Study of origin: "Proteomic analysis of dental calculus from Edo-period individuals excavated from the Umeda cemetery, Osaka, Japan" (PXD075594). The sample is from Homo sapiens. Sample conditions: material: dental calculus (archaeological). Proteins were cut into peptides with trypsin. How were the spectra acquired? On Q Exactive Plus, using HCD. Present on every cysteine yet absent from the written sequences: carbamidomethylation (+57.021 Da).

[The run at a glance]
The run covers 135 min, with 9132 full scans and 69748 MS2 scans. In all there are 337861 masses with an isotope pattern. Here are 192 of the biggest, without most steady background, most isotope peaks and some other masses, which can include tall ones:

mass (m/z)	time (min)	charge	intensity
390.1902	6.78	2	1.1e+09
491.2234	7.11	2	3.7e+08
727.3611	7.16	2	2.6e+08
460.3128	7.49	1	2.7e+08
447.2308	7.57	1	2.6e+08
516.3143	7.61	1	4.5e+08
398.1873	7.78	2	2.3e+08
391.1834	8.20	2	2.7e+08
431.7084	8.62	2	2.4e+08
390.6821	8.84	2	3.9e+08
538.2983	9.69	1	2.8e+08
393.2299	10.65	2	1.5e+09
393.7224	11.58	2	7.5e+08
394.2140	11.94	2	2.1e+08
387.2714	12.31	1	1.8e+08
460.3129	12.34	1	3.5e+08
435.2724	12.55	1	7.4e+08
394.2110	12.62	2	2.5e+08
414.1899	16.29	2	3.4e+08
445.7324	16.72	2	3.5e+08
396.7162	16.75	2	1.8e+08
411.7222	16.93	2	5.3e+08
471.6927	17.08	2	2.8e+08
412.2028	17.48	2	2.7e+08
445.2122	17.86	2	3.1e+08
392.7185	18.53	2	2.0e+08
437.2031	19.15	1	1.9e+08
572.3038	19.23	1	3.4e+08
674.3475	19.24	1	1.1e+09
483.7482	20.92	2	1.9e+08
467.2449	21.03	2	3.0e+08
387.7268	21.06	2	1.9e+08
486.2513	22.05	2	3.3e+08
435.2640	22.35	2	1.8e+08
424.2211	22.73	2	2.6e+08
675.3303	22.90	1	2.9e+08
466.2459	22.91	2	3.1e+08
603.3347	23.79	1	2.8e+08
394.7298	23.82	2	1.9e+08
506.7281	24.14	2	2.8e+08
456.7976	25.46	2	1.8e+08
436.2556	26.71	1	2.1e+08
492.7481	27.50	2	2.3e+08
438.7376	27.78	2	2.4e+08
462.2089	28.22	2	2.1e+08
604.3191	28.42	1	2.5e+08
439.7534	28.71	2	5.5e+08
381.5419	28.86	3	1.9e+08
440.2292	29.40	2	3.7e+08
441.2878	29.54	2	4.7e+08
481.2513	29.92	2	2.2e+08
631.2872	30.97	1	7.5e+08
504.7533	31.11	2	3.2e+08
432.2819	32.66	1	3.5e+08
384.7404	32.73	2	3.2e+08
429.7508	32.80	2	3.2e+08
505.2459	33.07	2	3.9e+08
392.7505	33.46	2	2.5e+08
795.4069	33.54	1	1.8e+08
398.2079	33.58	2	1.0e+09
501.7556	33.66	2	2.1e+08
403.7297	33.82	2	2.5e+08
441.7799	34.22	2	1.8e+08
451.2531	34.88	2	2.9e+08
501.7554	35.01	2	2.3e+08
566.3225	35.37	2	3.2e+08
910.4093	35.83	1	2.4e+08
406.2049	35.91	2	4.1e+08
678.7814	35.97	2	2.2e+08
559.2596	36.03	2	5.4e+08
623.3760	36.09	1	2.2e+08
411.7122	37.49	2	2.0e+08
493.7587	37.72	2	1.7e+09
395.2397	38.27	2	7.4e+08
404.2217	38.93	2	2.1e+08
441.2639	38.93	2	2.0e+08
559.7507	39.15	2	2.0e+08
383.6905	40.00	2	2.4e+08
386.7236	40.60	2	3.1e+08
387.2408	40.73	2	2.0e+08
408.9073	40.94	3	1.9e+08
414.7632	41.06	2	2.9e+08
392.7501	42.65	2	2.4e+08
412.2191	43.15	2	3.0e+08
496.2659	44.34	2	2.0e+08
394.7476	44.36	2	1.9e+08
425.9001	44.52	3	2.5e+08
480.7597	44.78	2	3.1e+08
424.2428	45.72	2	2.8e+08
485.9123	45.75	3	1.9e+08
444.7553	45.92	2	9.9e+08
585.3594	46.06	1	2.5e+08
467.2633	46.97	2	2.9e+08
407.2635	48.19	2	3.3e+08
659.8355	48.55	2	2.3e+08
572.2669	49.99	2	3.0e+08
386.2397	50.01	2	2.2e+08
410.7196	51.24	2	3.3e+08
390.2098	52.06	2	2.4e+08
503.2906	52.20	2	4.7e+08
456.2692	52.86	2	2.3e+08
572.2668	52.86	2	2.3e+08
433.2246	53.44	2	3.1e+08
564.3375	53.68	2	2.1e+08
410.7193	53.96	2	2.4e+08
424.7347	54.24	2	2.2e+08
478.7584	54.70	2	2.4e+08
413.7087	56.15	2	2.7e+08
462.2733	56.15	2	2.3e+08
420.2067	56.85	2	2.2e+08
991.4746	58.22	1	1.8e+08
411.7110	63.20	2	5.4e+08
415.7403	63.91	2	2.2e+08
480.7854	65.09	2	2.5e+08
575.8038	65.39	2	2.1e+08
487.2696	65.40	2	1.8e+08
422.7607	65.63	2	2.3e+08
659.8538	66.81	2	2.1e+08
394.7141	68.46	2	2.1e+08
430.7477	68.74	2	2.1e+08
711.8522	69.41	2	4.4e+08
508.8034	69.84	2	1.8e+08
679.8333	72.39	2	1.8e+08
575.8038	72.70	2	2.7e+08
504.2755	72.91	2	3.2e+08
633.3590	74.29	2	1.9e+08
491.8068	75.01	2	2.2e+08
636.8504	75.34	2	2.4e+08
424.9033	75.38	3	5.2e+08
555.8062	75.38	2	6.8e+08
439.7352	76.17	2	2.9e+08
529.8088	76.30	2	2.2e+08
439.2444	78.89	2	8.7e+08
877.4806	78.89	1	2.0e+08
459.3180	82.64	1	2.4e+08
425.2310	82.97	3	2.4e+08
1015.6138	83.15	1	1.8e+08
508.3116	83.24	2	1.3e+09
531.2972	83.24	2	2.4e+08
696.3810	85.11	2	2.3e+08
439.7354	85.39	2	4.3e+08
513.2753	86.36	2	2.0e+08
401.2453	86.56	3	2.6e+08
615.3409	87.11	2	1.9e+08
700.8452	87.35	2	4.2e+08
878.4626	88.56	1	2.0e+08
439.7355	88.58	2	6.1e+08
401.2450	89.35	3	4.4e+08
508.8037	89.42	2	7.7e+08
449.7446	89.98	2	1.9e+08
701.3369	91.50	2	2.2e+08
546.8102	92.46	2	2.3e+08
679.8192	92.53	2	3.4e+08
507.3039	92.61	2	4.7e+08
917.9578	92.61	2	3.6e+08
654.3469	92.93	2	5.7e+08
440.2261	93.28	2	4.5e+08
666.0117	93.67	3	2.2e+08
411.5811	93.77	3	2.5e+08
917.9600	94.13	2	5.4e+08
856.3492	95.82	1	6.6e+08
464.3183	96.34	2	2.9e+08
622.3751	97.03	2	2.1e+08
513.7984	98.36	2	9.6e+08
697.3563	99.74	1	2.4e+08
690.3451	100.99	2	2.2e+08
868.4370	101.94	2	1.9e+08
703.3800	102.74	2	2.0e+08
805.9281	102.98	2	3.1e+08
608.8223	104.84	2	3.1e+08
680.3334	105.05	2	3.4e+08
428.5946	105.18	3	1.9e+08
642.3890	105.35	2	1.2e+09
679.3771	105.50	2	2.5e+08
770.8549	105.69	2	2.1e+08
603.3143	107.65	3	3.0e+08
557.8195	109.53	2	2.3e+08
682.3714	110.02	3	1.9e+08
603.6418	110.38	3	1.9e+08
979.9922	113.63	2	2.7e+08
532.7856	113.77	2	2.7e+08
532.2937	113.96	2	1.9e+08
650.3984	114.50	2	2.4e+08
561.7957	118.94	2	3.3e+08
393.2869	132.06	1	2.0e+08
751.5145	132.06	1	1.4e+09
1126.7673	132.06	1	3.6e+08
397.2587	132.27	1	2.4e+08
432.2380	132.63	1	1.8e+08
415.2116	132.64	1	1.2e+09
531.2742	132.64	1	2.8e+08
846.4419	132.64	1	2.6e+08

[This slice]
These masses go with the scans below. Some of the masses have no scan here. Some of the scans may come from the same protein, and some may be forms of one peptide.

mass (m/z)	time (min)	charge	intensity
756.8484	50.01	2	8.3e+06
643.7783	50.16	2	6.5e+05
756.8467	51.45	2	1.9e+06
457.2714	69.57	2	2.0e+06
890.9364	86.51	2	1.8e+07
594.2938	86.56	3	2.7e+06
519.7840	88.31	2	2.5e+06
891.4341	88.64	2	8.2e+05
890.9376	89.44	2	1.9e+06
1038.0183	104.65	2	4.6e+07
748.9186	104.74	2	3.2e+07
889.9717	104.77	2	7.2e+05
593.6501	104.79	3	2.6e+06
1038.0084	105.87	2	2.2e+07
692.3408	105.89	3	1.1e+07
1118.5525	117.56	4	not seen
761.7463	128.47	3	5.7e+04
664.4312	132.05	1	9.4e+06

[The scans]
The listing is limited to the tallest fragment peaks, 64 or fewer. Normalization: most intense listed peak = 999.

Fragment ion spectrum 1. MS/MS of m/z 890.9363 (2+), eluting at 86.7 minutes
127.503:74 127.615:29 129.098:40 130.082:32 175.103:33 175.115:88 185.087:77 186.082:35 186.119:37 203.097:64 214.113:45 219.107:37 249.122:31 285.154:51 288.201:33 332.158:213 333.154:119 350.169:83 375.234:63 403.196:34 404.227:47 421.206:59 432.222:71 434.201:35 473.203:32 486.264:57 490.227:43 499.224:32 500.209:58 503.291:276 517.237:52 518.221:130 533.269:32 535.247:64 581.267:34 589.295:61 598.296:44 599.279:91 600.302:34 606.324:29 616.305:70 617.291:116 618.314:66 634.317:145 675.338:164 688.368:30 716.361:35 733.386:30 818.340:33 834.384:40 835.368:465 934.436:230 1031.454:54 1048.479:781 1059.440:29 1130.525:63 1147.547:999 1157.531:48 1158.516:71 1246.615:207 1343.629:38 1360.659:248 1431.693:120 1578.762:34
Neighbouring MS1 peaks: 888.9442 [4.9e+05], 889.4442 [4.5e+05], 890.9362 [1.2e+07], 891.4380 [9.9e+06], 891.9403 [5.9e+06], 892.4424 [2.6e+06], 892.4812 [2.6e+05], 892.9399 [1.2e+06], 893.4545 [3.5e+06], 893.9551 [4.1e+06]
Ranking:
1. TTFANVVNVCGN(deam)QSIR | 0.98
Source protein: Eosinophil cationic protein (RNASE3, P12724)
Labelled peaks:
| m/z | ion |
|---|---|
| 249.12 | internal TF |
| 285.15 | internal ANV |
| 288.20 | y2 |
| 332.16 | b3-H2O |
| 333.15 | internal FAN |
| 350.17 | b3 |
| 375.23 | y3 |
| 403.20 | b4-H2O |
| 421.21 | b4 |
| 432.22 | internal FANV |
| 434.20 | internal TFAN |
| 486.26 | y4-NH3 |
| 503.29 | y4 |
| 517.24 | b5-H2O |
| 518.22 | b5-NH3 |
| 535.25 | b5 |
| 600.30 | y5-H2O |
| 606.32 | a6 |
| 616.31 | b6-H2O |
| 617.29 | b6-NH3 |
| 618.31 | y5 |
| 634.32 | b6 |
| 675.34 | y6 |
| 733.39 | b7 |
| 818.34 | y7-NH3 |
| 835.37 | y7 |
| 934.44 | y8 |
| 1031.45 | y9-NH3 |
| 1048.48 | y9 |
| 1130.53 | y10-NH3 |
| 1147.55 | y10 |
| 1246.62 | y11 |
| 1343.63 | y12-NH3 |
| 1360.66 | y12 |
| 1431.69 | y13 |
| 1578.76 | y14 |

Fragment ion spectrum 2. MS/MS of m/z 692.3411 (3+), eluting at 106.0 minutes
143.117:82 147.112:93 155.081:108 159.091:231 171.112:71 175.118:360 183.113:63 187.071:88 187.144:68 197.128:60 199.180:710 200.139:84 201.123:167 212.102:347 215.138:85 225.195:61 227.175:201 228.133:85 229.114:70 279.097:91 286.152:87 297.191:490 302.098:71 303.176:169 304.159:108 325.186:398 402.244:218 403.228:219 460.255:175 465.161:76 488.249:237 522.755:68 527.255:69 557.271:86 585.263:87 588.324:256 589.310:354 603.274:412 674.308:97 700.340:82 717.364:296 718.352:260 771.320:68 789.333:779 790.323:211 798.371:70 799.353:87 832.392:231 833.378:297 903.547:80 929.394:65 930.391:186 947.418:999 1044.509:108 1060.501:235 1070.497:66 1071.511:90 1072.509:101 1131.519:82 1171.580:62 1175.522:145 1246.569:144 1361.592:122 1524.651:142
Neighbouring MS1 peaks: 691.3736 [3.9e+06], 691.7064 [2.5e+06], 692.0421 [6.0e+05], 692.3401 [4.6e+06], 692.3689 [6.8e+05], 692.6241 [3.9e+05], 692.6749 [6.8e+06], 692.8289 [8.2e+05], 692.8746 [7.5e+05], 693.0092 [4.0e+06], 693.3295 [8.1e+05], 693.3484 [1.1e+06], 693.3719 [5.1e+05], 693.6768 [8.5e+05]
Ranking:
1. IIPGGIYN(deam)ADLN(deam)DEWVQR | 0.80
2. IIPGGIYN(deam)ADLNDEWVQ(deam)R | 0.20
Same sequence; the site is what is uncertain.
Source protein: Cystatin-SN (CST1, P01037)
Labelled peaks (best match):
| m/z | ion |
|---|---|
| 143.12 | internal GI-CO |
| 155.08 | internal PG |
| 159.09 | imm W |
| 171.11 | internal GI |
| 175.12 | y1 |
| 187.07 | internal N(deam)A |
| 199.18 | a2 |
| 200.14 | internal VQ-CO |
| 212.10 | internal PGG |
| 227.18 | b2 |
| 228.13 | internal VQ |
| 279.10 | internal YN(deam) |
| 286.15 | y2-NH3 |
| 302.10 | internal N(deam)AD |
| 303.18 | y2 |
| 325.19 | internal IPGG |
| 402.24 | y3 |
| 465.16 | internal YN(deam)AD |
| 488.25 | internal PGGIY |
| 588.32 | y4 |
| 603.27 | internal PGGIYN(deam) |
| 700.34 | y5-NH3 |
| 717.36 | y5 |
| 832.39 | y6 |
| 930.39 | y7-NH3 |
| 947.42 | y7 |
| 1060.50 | y8 |
| 1175.52 | y9 |
| 1246.57 | y10 |
| 1361.59 | y11 |
| 1524.65 | y12 |

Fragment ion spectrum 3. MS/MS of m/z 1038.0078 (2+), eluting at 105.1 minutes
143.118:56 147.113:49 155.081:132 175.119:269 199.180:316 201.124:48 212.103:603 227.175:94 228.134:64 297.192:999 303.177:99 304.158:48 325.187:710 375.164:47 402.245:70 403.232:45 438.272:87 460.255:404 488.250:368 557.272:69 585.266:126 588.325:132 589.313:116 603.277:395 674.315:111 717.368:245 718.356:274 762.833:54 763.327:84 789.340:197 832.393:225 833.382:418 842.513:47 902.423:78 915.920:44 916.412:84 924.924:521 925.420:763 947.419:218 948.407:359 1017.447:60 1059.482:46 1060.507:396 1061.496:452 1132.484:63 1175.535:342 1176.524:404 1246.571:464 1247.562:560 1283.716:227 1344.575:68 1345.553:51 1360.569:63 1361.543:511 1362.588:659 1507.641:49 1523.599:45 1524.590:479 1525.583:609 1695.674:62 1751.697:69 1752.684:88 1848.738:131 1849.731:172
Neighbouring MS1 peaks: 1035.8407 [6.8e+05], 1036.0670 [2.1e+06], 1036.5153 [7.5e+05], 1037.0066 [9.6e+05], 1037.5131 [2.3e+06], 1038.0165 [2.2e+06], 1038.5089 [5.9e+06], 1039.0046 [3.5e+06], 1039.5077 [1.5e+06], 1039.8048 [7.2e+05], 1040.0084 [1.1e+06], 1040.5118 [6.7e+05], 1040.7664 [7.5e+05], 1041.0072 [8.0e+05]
Ranking:
1. IIPGGIYN(deam)ADLN(deam)DEWVQR | 0.75
2. IIPGGIYNADLN(deam)DEWVQ(deam)R | 0.15
3. IIPGGIYN(deam)ADLNDEWVQ(deam)R | 0.05
Same sequence; the site is what is uncertain.
Source protein: Cystatin-SN (CST1, P01037)
Labelled peaks (best match):
| m/z | ion |
|---|---|
| 175.12 | y1 |
| 199.18 | a2 |
| 212.10 | internal PGG |
| 227.18 | b2 |
| 228.13 | internal GGI |
| 303.18 | y2 |
| 325.19 | internal IPGG |
| 402.25 | y3 |
| 438.27 | b5 |
| 488.25 | internal PGGIY |
| 588.33 | y4 |
| 603.28 | internal PGGIYN(deam) |
| 717.37 | y5 |
| 762.83 | y12^2 |
| 832.39 | y6 |
| 915.92 | y16-H2O^2 |
| 916.41 | y16-NH3^2 |
| 924.92 | y16^2 |
| 925.42 | y16^2 13C |
| 947.42 | y7 |
| 1060.51 | y8 |
| 1175.54 | y9 |
| 1246.57 | y10 |
| 1344.58 | y11-NH3 |
| 1507.64 | y12-NH3 |

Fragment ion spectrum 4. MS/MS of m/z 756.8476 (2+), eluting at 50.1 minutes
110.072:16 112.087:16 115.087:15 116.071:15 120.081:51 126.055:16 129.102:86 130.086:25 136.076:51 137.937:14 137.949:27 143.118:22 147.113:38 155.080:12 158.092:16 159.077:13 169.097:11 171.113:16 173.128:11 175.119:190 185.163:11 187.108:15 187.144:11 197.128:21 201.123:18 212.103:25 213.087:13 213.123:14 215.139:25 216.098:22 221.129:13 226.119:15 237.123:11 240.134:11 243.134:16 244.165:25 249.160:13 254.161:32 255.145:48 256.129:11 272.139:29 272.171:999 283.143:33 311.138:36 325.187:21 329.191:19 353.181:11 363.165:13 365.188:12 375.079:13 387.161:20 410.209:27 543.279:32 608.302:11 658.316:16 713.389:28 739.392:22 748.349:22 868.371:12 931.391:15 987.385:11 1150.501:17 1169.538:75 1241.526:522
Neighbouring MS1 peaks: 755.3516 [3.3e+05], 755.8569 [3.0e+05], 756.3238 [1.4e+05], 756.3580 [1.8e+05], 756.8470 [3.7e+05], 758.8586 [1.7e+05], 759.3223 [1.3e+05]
Ranking: no reliable match

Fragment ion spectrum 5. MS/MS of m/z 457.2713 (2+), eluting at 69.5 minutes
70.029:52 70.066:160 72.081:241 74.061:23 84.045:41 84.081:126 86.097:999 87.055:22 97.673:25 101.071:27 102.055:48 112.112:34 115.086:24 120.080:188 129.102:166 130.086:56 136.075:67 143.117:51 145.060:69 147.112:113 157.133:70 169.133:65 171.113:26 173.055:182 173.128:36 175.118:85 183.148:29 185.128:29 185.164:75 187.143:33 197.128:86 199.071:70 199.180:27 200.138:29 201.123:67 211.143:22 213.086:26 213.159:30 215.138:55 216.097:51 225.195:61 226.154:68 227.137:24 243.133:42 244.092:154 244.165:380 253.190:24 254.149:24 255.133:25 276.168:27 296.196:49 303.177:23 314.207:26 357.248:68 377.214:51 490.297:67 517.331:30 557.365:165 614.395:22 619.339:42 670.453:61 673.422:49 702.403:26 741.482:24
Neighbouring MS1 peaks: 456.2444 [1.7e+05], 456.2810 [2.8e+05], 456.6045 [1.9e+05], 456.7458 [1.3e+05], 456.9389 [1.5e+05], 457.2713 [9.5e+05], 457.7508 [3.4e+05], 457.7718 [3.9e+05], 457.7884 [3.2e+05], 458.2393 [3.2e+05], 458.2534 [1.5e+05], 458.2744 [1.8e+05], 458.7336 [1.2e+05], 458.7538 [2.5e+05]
Ranking:
1. DGALSLLPK | 0.98
Source protein: Prolactin receptor (PRLR, P16471)
Labelled peaks:
| m/z | ion |
|---|---|
| 70.07 | imm P |
| 84.08 | imm K-NH3 |
| 86.10 | imm L/I |
| 129.10 | y1-H2O |
| 130.09 | y1-NH3 |
| 145.06 | a2 |
| 147.11 | y1 |
| 157.13 | internal AL-CO |
| 173.06 | b2 |
| 173.13 | internal LS-CO |
| 183.15 | internal LP-CO |
| 185.13 | internal AL |
| 201.12 | internal LS |
| 211.14 | internal LP |
| 216.10 | a3 |
| 226.15 | y2-H2O |
| 227.14 | y2-NH3 |
| 244.09 | b3 |
| 244.17 | y2 |
| 296.20 | internal LSL-H2O |
| 314.21 | internal LSL |
| 357.25 | y3 |
| 557.37 | y5 |
| 670.45 | y6 |
| 741.48 | y7 |

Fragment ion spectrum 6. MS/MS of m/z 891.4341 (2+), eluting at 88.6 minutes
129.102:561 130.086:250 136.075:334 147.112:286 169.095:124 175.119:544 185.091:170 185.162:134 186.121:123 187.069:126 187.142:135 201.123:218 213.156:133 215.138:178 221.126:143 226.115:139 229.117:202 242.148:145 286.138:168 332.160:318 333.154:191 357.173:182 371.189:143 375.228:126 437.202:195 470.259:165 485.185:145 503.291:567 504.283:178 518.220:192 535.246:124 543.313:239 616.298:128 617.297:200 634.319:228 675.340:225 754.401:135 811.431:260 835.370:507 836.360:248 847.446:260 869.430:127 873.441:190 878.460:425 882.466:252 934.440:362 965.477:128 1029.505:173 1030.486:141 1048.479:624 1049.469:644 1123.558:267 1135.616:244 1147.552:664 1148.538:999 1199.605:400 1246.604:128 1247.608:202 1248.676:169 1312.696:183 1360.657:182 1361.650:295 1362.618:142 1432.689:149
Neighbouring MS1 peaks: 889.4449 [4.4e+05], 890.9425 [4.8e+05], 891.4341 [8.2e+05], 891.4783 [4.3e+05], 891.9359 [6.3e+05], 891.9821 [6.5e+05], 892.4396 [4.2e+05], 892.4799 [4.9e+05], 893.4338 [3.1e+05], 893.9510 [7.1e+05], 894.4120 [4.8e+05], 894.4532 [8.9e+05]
Relative to scan 1, the neutral mass is about 1.00 Da heavier. Shared peaks include that scan's b5, b6, y3, y4, y6, y7 and y8. Shifted by that mass: scan 1's y9 to 1049.47, y10 to 1148.54, y11 to 1247.61, y12 to 1361.65, y13 to 1432.69.
Ranking:
1. TTFANVVN(deam)VCGN(deam)QSIR | 0.65
2. TTFANVVN(deam)VCGNQ(deam)SIR | 0.15
3. TTFANVVNVCGN(deam)QSIR as its M+1 isotope | 0.10
Source protein: Eosinophil cationic protein (RNASE3, P12724)
Labelled peaks (best match):
| m/z | ion |
|---|---|
| 175.12 | y1 |
| 185.09 | b2-H2O |
| 332.16 | b3-H2O |
| 333.15 | internal FAN |
| 375.23 | y3 |
| 503.29 | y4 |
| 518.22 | b5-NH3 |
| 535.25 | b5 |
| 617.30 | b6-NH3 |
| 634.32 | b6 |
| 675.34 | y6 |
| 835.37 | y7 |
| 934.44 | y8 |
| 1049.47 | y9 |
| 1148.54 | y10 |
| 1247.61 | y11 |
| 1361.65 | y12 |
| 1432.69 | y13 |

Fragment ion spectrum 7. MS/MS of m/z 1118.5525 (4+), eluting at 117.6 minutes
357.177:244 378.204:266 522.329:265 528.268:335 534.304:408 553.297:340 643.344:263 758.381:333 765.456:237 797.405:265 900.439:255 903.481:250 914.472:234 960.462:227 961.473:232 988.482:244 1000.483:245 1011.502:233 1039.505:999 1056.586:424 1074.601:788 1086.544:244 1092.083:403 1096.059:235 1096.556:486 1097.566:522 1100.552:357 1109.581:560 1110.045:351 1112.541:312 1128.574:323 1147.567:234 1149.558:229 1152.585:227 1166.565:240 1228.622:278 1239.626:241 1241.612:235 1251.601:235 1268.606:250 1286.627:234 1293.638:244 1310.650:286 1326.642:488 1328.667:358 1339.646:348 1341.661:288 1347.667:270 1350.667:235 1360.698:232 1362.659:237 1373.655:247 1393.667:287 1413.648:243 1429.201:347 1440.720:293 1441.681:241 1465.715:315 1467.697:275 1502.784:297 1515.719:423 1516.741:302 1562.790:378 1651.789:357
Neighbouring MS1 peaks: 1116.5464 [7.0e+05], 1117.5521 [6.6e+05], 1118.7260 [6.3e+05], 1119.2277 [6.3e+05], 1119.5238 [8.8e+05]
Ranking:
1. EFSNMVTAKESQYVMKIANSLFVQNGFHVNEEFLQMMK as its M+2 isotope | 0.40
Source protein: Neuroserpin (SERPINI1, Q99574), if the peptide is right
Labelled peaks:
| m/z | ion |
|---|---|
| 797.41 | y6 |
| 1086.54 | b19^2 |
| 1149.56 | y19^2 |
| 1251.60 | b22-NH3^2 |
| 1268.61 | y10 |
| 1441.68 | b37^3 |

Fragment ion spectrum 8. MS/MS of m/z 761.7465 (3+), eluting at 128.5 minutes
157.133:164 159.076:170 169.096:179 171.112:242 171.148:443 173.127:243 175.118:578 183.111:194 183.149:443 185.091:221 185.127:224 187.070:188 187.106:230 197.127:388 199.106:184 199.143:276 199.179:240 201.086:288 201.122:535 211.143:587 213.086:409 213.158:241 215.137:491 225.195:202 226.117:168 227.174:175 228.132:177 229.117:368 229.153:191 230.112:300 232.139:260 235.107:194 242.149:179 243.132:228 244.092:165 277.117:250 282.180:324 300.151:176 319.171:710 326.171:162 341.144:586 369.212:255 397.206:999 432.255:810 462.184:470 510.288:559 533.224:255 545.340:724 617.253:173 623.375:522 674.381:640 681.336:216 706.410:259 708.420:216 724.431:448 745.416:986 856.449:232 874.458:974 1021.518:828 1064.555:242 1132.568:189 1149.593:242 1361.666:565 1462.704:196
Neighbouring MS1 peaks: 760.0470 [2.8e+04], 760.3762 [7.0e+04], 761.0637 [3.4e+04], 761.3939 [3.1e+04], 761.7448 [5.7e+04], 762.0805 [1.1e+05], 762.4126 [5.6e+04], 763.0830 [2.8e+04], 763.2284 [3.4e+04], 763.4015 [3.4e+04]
Ranking:
1. VVPLADIITPN(deam)QFEAELLSGR | 0.90
2. VVPLADIITPNQ(deam)FEAELLSGR | 0.05
Same sequence; the site is what is uncertain.
Source protein: Pyridoxal kinase (PDXK, O00764)
Labelled peaks (best match):
| m/z | ion |
|---|---|
| 171.15 | a2 |
| 175.12 | y1 |
| 199.14 | b2 |
| 232.14 | y2 |
| 282.18 | internal PLA |
| 300.15 | internal LAD |
| 319.17 | y3 |
| 341.14 | internal PN(deam)Q |
| 397.21 | internal PLAD |
| 432.26 | y4 |
| 510.29 | internal PLADI |
| 545.34 | y5 |
| 617.25 | internal PN(deam)QFE |
| 623.38 | internal PLADII |
| 674.38 | y6 |
| 681.34 | y12^2 |
| 708.42 | b7 |
| 745.42 | y7 |
| 856.45 | y8-H2O |
| 874.46 | y8 |
| 1021.52 | y9 |
| 1132.57 | y10-NH3 |
| 1149.59 | y10 |
| 1361.67 | y12 |
| 1462.70 | y13 |

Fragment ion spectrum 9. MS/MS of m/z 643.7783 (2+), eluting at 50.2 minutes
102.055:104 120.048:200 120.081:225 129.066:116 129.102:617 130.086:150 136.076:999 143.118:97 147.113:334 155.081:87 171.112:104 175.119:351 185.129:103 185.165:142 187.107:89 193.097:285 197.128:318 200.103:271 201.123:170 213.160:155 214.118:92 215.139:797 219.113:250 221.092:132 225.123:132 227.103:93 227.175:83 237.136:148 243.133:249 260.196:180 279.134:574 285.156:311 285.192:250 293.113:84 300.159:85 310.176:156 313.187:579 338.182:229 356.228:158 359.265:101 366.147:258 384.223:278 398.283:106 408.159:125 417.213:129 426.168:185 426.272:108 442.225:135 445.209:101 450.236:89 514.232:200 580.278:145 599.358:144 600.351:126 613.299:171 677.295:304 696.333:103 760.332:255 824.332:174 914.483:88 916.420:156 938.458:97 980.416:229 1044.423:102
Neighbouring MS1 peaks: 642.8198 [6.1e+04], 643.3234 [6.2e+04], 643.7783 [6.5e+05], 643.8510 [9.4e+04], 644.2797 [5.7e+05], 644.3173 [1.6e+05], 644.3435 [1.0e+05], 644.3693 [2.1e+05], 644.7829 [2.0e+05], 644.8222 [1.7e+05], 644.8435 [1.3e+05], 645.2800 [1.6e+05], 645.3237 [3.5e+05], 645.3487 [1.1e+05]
Ranking: no confident match

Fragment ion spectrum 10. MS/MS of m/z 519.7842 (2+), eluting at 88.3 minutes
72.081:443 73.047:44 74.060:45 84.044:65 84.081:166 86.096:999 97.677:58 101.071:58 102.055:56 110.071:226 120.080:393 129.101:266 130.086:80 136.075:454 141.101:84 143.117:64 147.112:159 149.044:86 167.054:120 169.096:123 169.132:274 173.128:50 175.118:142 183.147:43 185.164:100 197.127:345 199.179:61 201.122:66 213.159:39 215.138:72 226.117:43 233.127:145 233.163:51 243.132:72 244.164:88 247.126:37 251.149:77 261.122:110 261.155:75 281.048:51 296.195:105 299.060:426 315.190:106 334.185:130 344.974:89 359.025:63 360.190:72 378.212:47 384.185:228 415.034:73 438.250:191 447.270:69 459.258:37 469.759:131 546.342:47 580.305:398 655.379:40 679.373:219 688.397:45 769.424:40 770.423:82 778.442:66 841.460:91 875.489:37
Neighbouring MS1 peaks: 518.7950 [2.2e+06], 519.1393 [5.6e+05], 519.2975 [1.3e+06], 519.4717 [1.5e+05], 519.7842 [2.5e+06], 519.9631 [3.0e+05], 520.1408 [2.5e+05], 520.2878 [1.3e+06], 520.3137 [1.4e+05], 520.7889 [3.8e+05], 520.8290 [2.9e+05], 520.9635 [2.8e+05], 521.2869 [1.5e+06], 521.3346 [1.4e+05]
Ranking:
1. YPVVPVHLD | 0.99
Source protein: Eosinophil cationic protein (RNASE3, P12724) (or a close relative)
Labelled peaks:
| m/z | ion |
|---|---|
| 72.08 | imm V |
| 86.10 | imm L/I |
| 110.07 | imm H |
| 136.08 | imm Y |
| 169.13 | internal PV-CO |
| 197.13 | internal PV |
| 233.13 | a2 |
| 247.13 | y2 |
| 251.15 | internal HL |
| 261.12 | b2 |
| 296.20 | internal PVV |
| 334.19 | internal PVH |
| 360.19 | b3 |
| 384.19 | y3 |
| 438.25 | y8^2 |
| 447.27 | internal PVHL |
| 459.26 | b4 |
| 580.31 | y5 |
| 655.38 | b6 |
| 679.37 | y6 |
| 778.44 | y7 |
| 875.49 | y8 |

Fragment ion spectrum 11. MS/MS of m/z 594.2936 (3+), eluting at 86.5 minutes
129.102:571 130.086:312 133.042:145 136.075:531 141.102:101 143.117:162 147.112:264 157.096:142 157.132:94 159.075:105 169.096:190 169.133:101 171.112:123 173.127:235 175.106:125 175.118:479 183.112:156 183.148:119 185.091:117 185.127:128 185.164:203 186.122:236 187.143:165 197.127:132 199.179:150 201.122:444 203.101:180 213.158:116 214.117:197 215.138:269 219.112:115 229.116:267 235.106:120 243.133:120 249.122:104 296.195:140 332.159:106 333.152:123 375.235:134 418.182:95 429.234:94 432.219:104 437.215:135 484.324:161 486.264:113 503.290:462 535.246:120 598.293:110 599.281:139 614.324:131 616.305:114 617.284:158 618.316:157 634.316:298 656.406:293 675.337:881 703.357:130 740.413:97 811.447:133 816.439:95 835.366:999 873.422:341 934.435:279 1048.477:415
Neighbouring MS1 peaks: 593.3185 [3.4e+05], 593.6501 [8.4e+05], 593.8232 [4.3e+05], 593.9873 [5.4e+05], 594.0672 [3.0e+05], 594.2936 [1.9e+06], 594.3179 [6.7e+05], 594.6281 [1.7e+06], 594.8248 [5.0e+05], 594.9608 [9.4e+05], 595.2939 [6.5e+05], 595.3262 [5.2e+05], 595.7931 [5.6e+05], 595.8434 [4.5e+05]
The same neutral mass as scan 1, in a different charge state and at about the same time. The peaks in common include scan 1's b6, y3, y4, y5, y6, y7, y8 and y9.
Ranking:
1. TTFANVVNVCGN(deam)QSIR | 0.98
Source protein: Eosinophil cationic protein (RNASE3, P12724)
Labelled peaks:
| m/z | ion |
|---|---|
| 133.04 | imm C(cam) |
| 175.11 | a2 |
| 175.12 | y1 |
| 185.09 | b2-H2O |
| 203.10 | b2 |
| 332.16 | b3-H2O |
| 333.15 | internal FAN |
| 375.24 | y3 |
| 418.18 | y7^2 |
| 432.22 | internal FANV |
| 486.26 | y4-NH3 |
| 503.29 | y4 |
| 535.25 | b5 |
| 616.31 | b6-H2O |
| 617.28 | b6-NH3 |
| 618.32 | y5 |
| 634.32 | b6 |
| 675.34 | y6 |
| 835.37 | y7 |
| 934.44 | y8 |
| 1048.48 | y9 |

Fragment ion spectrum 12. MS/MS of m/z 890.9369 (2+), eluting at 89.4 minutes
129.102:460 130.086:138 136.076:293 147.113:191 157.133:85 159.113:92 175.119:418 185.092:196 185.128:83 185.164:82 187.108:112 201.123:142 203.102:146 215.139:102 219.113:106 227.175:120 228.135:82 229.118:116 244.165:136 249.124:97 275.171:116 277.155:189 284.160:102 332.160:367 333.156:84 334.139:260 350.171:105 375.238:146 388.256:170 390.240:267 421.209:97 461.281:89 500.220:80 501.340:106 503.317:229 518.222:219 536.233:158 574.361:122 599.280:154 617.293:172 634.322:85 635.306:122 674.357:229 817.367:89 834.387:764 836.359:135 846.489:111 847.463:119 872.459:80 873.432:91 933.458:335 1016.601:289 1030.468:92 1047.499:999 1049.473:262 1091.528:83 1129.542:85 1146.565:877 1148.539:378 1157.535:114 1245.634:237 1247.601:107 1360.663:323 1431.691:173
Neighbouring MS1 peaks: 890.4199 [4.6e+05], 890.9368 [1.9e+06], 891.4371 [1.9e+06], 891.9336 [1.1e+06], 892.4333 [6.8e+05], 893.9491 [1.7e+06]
The same neutral mass as scan 11, at another charge, but 3 min later. A modification may sit on another residue here, which would move the fragments between the two sites. The peaks in common include scan 11's b2, y1 and y3.
Ranking:
1. TTFAN(deam)VVNVCGNQSIR | 0.99
Source protein: Eosinophil cationic protein (RNASE3, P12724)
Labelled peaks:
| m/z | ion |
|---|---|
| 175.12 | y1 |
| 185.09 | b2-H2O |
| 201.12 | internal SI |
| 203.10 | b2 |
| 219.11 | internal FA |
| 249.12 | internal TF |
| 332.16 | b3-H2O |
| 334.14 | internal FAN(deam) |
| 350.17 | b3 |
| 375.24 | y3 |
| 421.21 | b4 |
| 518.22 | b5-H2O |
| 536.23 | b5 |
| 617.29 | b6-H2O |
| 635.31 | b6 |
| 674.36 | y6 |
| 817.37 | y7-NH3 |
| 834.39 | y7 |
| 933.46 | y8 |
| 1030.47 | y9-NH3 |
| 1047.50 | y9 |
| 1129.54 | y10-NH3 |
| 1146.57 | y10 |
| 1245.63 | y11 |
| 1360.66 | y12 |
| 1431.69 | y13 |

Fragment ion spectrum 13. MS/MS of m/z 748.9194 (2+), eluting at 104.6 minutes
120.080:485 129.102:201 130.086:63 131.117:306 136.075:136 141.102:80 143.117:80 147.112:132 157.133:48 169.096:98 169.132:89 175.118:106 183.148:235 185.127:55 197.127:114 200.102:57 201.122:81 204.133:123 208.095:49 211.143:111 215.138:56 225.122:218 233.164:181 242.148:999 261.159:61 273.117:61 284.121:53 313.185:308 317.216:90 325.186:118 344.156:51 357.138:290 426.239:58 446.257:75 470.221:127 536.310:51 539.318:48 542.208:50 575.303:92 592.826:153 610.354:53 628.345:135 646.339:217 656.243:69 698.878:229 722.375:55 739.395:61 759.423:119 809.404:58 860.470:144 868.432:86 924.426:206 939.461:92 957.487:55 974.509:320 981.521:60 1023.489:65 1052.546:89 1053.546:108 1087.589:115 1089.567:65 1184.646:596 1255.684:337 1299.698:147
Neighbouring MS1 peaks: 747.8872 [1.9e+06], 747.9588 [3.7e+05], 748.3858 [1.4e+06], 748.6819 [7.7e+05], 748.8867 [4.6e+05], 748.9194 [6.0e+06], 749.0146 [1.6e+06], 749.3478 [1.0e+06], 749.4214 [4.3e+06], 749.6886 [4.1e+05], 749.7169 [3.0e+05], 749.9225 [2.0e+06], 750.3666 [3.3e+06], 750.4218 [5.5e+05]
Ranking: unknown

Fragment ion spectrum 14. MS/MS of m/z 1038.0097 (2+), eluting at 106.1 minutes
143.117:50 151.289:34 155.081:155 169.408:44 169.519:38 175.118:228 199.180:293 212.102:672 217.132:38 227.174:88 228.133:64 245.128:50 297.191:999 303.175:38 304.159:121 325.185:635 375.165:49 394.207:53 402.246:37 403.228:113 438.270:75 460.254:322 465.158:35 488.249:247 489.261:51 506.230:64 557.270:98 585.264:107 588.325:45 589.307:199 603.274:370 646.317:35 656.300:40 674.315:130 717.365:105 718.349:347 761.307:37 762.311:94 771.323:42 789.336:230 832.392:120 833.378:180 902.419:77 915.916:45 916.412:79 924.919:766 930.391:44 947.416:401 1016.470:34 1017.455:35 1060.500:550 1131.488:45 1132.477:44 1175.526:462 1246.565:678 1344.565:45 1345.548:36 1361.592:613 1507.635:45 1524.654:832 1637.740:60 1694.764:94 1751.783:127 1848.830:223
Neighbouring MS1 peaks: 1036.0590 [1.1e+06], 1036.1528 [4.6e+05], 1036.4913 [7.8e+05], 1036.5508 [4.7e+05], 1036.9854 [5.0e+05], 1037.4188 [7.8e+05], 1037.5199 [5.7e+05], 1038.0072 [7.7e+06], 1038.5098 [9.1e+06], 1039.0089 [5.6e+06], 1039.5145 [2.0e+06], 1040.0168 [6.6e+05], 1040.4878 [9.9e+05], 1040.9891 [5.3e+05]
Ranking:
1. IIPGGIYN(deam)ADLNDEWVQ(deam)R | 0.98
Source protein: Cystatin-SN (CST1, P01037)
Labelled peaks:
| m/z | ion |
|---|---|
| 155.08 | internal PG |
| 175.12 | y1 |
| 199.18 | a2 |
| 212.10 | internal PGG |
| 227.17 | b2 |
| 228.13 | internal LN |
| 304.16 | y2 |
| 325.19 | internal IPGG |
| 403.23 | y3 |
| 438.27 | b5 |
| 465.16 | internal YN(deam)AD |
| 488.25 | internal PGGIY |
| 589.31 | y4 |
| 603.27 | internal PGGIYN(deam) |
| 718.35 | y5 |
| 833.38 | y6 |
| 915.92 | y16-H2O^2 |
| 916.41 | y16-NH3^2 |
| 924.92 | y16^2 |
| 930.39 | y7-NH3 |
| 947.42 | y7 |
| 1060.50 | y8 |
| 1175.53 | y9 |
| 1246.57 | y10 |
| 1344.57 | y11-NH3 |
| 1361.59 | y11 |
| 1507.64 | y12-NH3 |
| 1524.65 | y12 |
| 1637.74 | y13 |
| 1694.76 | y14 |
| 1751.78 | y15 |
| 1848.83 | y16 |

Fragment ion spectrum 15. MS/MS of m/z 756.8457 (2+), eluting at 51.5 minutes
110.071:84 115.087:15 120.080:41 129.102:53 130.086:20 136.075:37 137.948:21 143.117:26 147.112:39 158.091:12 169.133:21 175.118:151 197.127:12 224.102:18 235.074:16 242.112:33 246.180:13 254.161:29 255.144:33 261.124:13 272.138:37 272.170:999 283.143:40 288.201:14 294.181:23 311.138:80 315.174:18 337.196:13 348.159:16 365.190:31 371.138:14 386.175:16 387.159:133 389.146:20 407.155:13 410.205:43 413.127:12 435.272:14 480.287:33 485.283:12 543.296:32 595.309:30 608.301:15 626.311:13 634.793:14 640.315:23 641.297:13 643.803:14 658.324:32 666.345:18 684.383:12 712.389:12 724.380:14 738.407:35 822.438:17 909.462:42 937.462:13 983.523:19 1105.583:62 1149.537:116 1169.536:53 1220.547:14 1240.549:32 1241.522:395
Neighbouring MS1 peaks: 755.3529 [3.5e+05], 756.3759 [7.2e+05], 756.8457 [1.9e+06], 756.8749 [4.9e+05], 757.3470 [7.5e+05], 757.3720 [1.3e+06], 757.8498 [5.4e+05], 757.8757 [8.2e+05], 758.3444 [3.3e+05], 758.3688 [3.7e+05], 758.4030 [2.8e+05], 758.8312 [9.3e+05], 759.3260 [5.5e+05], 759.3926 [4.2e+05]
Ranking: no confident match

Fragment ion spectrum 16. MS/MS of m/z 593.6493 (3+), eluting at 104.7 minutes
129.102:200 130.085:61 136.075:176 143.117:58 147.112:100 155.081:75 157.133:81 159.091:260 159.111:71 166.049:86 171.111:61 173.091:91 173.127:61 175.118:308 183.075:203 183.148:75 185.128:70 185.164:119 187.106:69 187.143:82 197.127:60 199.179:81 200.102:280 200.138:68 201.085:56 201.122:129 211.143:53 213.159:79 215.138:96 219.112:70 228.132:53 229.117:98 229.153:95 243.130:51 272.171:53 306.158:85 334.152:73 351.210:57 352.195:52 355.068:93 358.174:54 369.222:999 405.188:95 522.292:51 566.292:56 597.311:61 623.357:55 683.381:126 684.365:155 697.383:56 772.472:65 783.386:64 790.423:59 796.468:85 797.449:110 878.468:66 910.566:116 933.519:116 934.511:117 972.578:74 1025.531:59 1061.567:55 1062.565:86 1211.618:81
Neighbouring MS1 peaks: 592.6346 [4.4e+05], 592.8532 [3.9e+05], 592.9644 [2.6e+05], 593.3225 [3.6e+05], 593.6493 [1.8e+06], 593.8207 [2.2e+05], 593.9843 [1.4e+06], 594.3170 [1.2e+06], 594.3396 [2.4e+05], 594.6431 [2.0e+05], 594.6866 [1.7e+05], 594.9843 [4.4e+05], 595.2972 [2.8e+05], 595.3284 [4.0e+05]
Ranking:
1. AQWFAIQHISLN(deam)PPR | 0.85
2. AQWFAIQ(deam)HISLNPPR | 0.10
Same sequence; the site is what is uncertain.
Source protein: Eosinophil cationic protein (RNASE3, P12724)
Labelled peaks (best match):
| m/z | ion |
|---|---|
| 159.09 | imm W |
| 175.12 | y1 |
| 183.08 | b2-NH3 |
| 200.10 | b2 |
| 272.17 | y2 |
| 351.21 | y3-H2O |
| 352.20 | y3-NH3 |
| 369.22 | y3 |
| 405.19 | internal WFA |
| 684.37 | y6 |
| 697.38 | y12^2 |
| 790.42 | y13^2 |
| 797.45 | y7 |
| 934.51 | y8 |
| 1062.57 | y9 |

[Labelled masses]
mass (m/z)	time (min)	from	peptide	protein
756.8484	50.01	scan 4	unknown	-
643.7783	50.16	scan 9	unknown	-
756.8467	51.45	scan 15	unknown	-
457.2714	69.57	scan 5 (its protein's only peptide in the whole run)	DGALSLLPK	PRLR (rests on one peptide)
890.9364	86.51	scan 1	TTFANVVNVCGN(deam)QSIR	RNASE3
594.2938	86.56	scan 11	TTFANVVNVCGN(deam)QSIR	RNASE3
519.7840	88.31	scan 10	YPVVPVHLD	RNASE3 (or a close relative)
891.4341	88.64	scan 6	TTFANVVN(deam)VCGN(deam)QSIR (modification uncertain)	RNASE3
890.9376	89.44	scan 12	TTFAN(deam)VVNVCGNQSIR	RNASE3
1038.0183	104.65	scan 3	IIPGGIYN(deam)ADLN(deam)DEWVQR (site uncertain)	CST1
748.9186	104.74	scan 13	unknown	-
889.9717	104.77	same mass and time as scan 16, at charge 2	AQWFAIQHISLN(deam)PPR (site uncertain)	RNASE3
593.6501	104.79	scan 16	AQWFAIQHISLN(deam)PPR (site uncertain)	RNASE3
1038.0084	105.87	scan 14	IIPGGIYN(deam)ADLNDEWVQ(deam)R	CST1
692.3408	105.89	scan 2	IIPGGIYN(deam)ADLN(deam)DEWVQR (site uncertain)	CST1
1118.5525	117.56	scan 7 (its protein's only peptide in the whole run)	EFSNMVTAKESQYVMKIANSLFVQNGFHVNEEFLQMMK as its M+2 isotope (only a guess)	SERPINI1, if the peptide is right (rests on one peptide)
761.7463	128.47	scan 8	VVPLADIITPN(deam)QFEAELLSGR (site uncertain)	PDXK
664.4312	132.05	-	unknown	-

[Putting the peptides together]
- Scans 1, 6, 10, 11, 12 and 16: 3 peptides of Eosinophil cationic protein (RNASE3, P12724). These scans cover residues 35-49, 73-88 and 149-157 of its 160 residues. 1 of the peptides could also come from a close relative.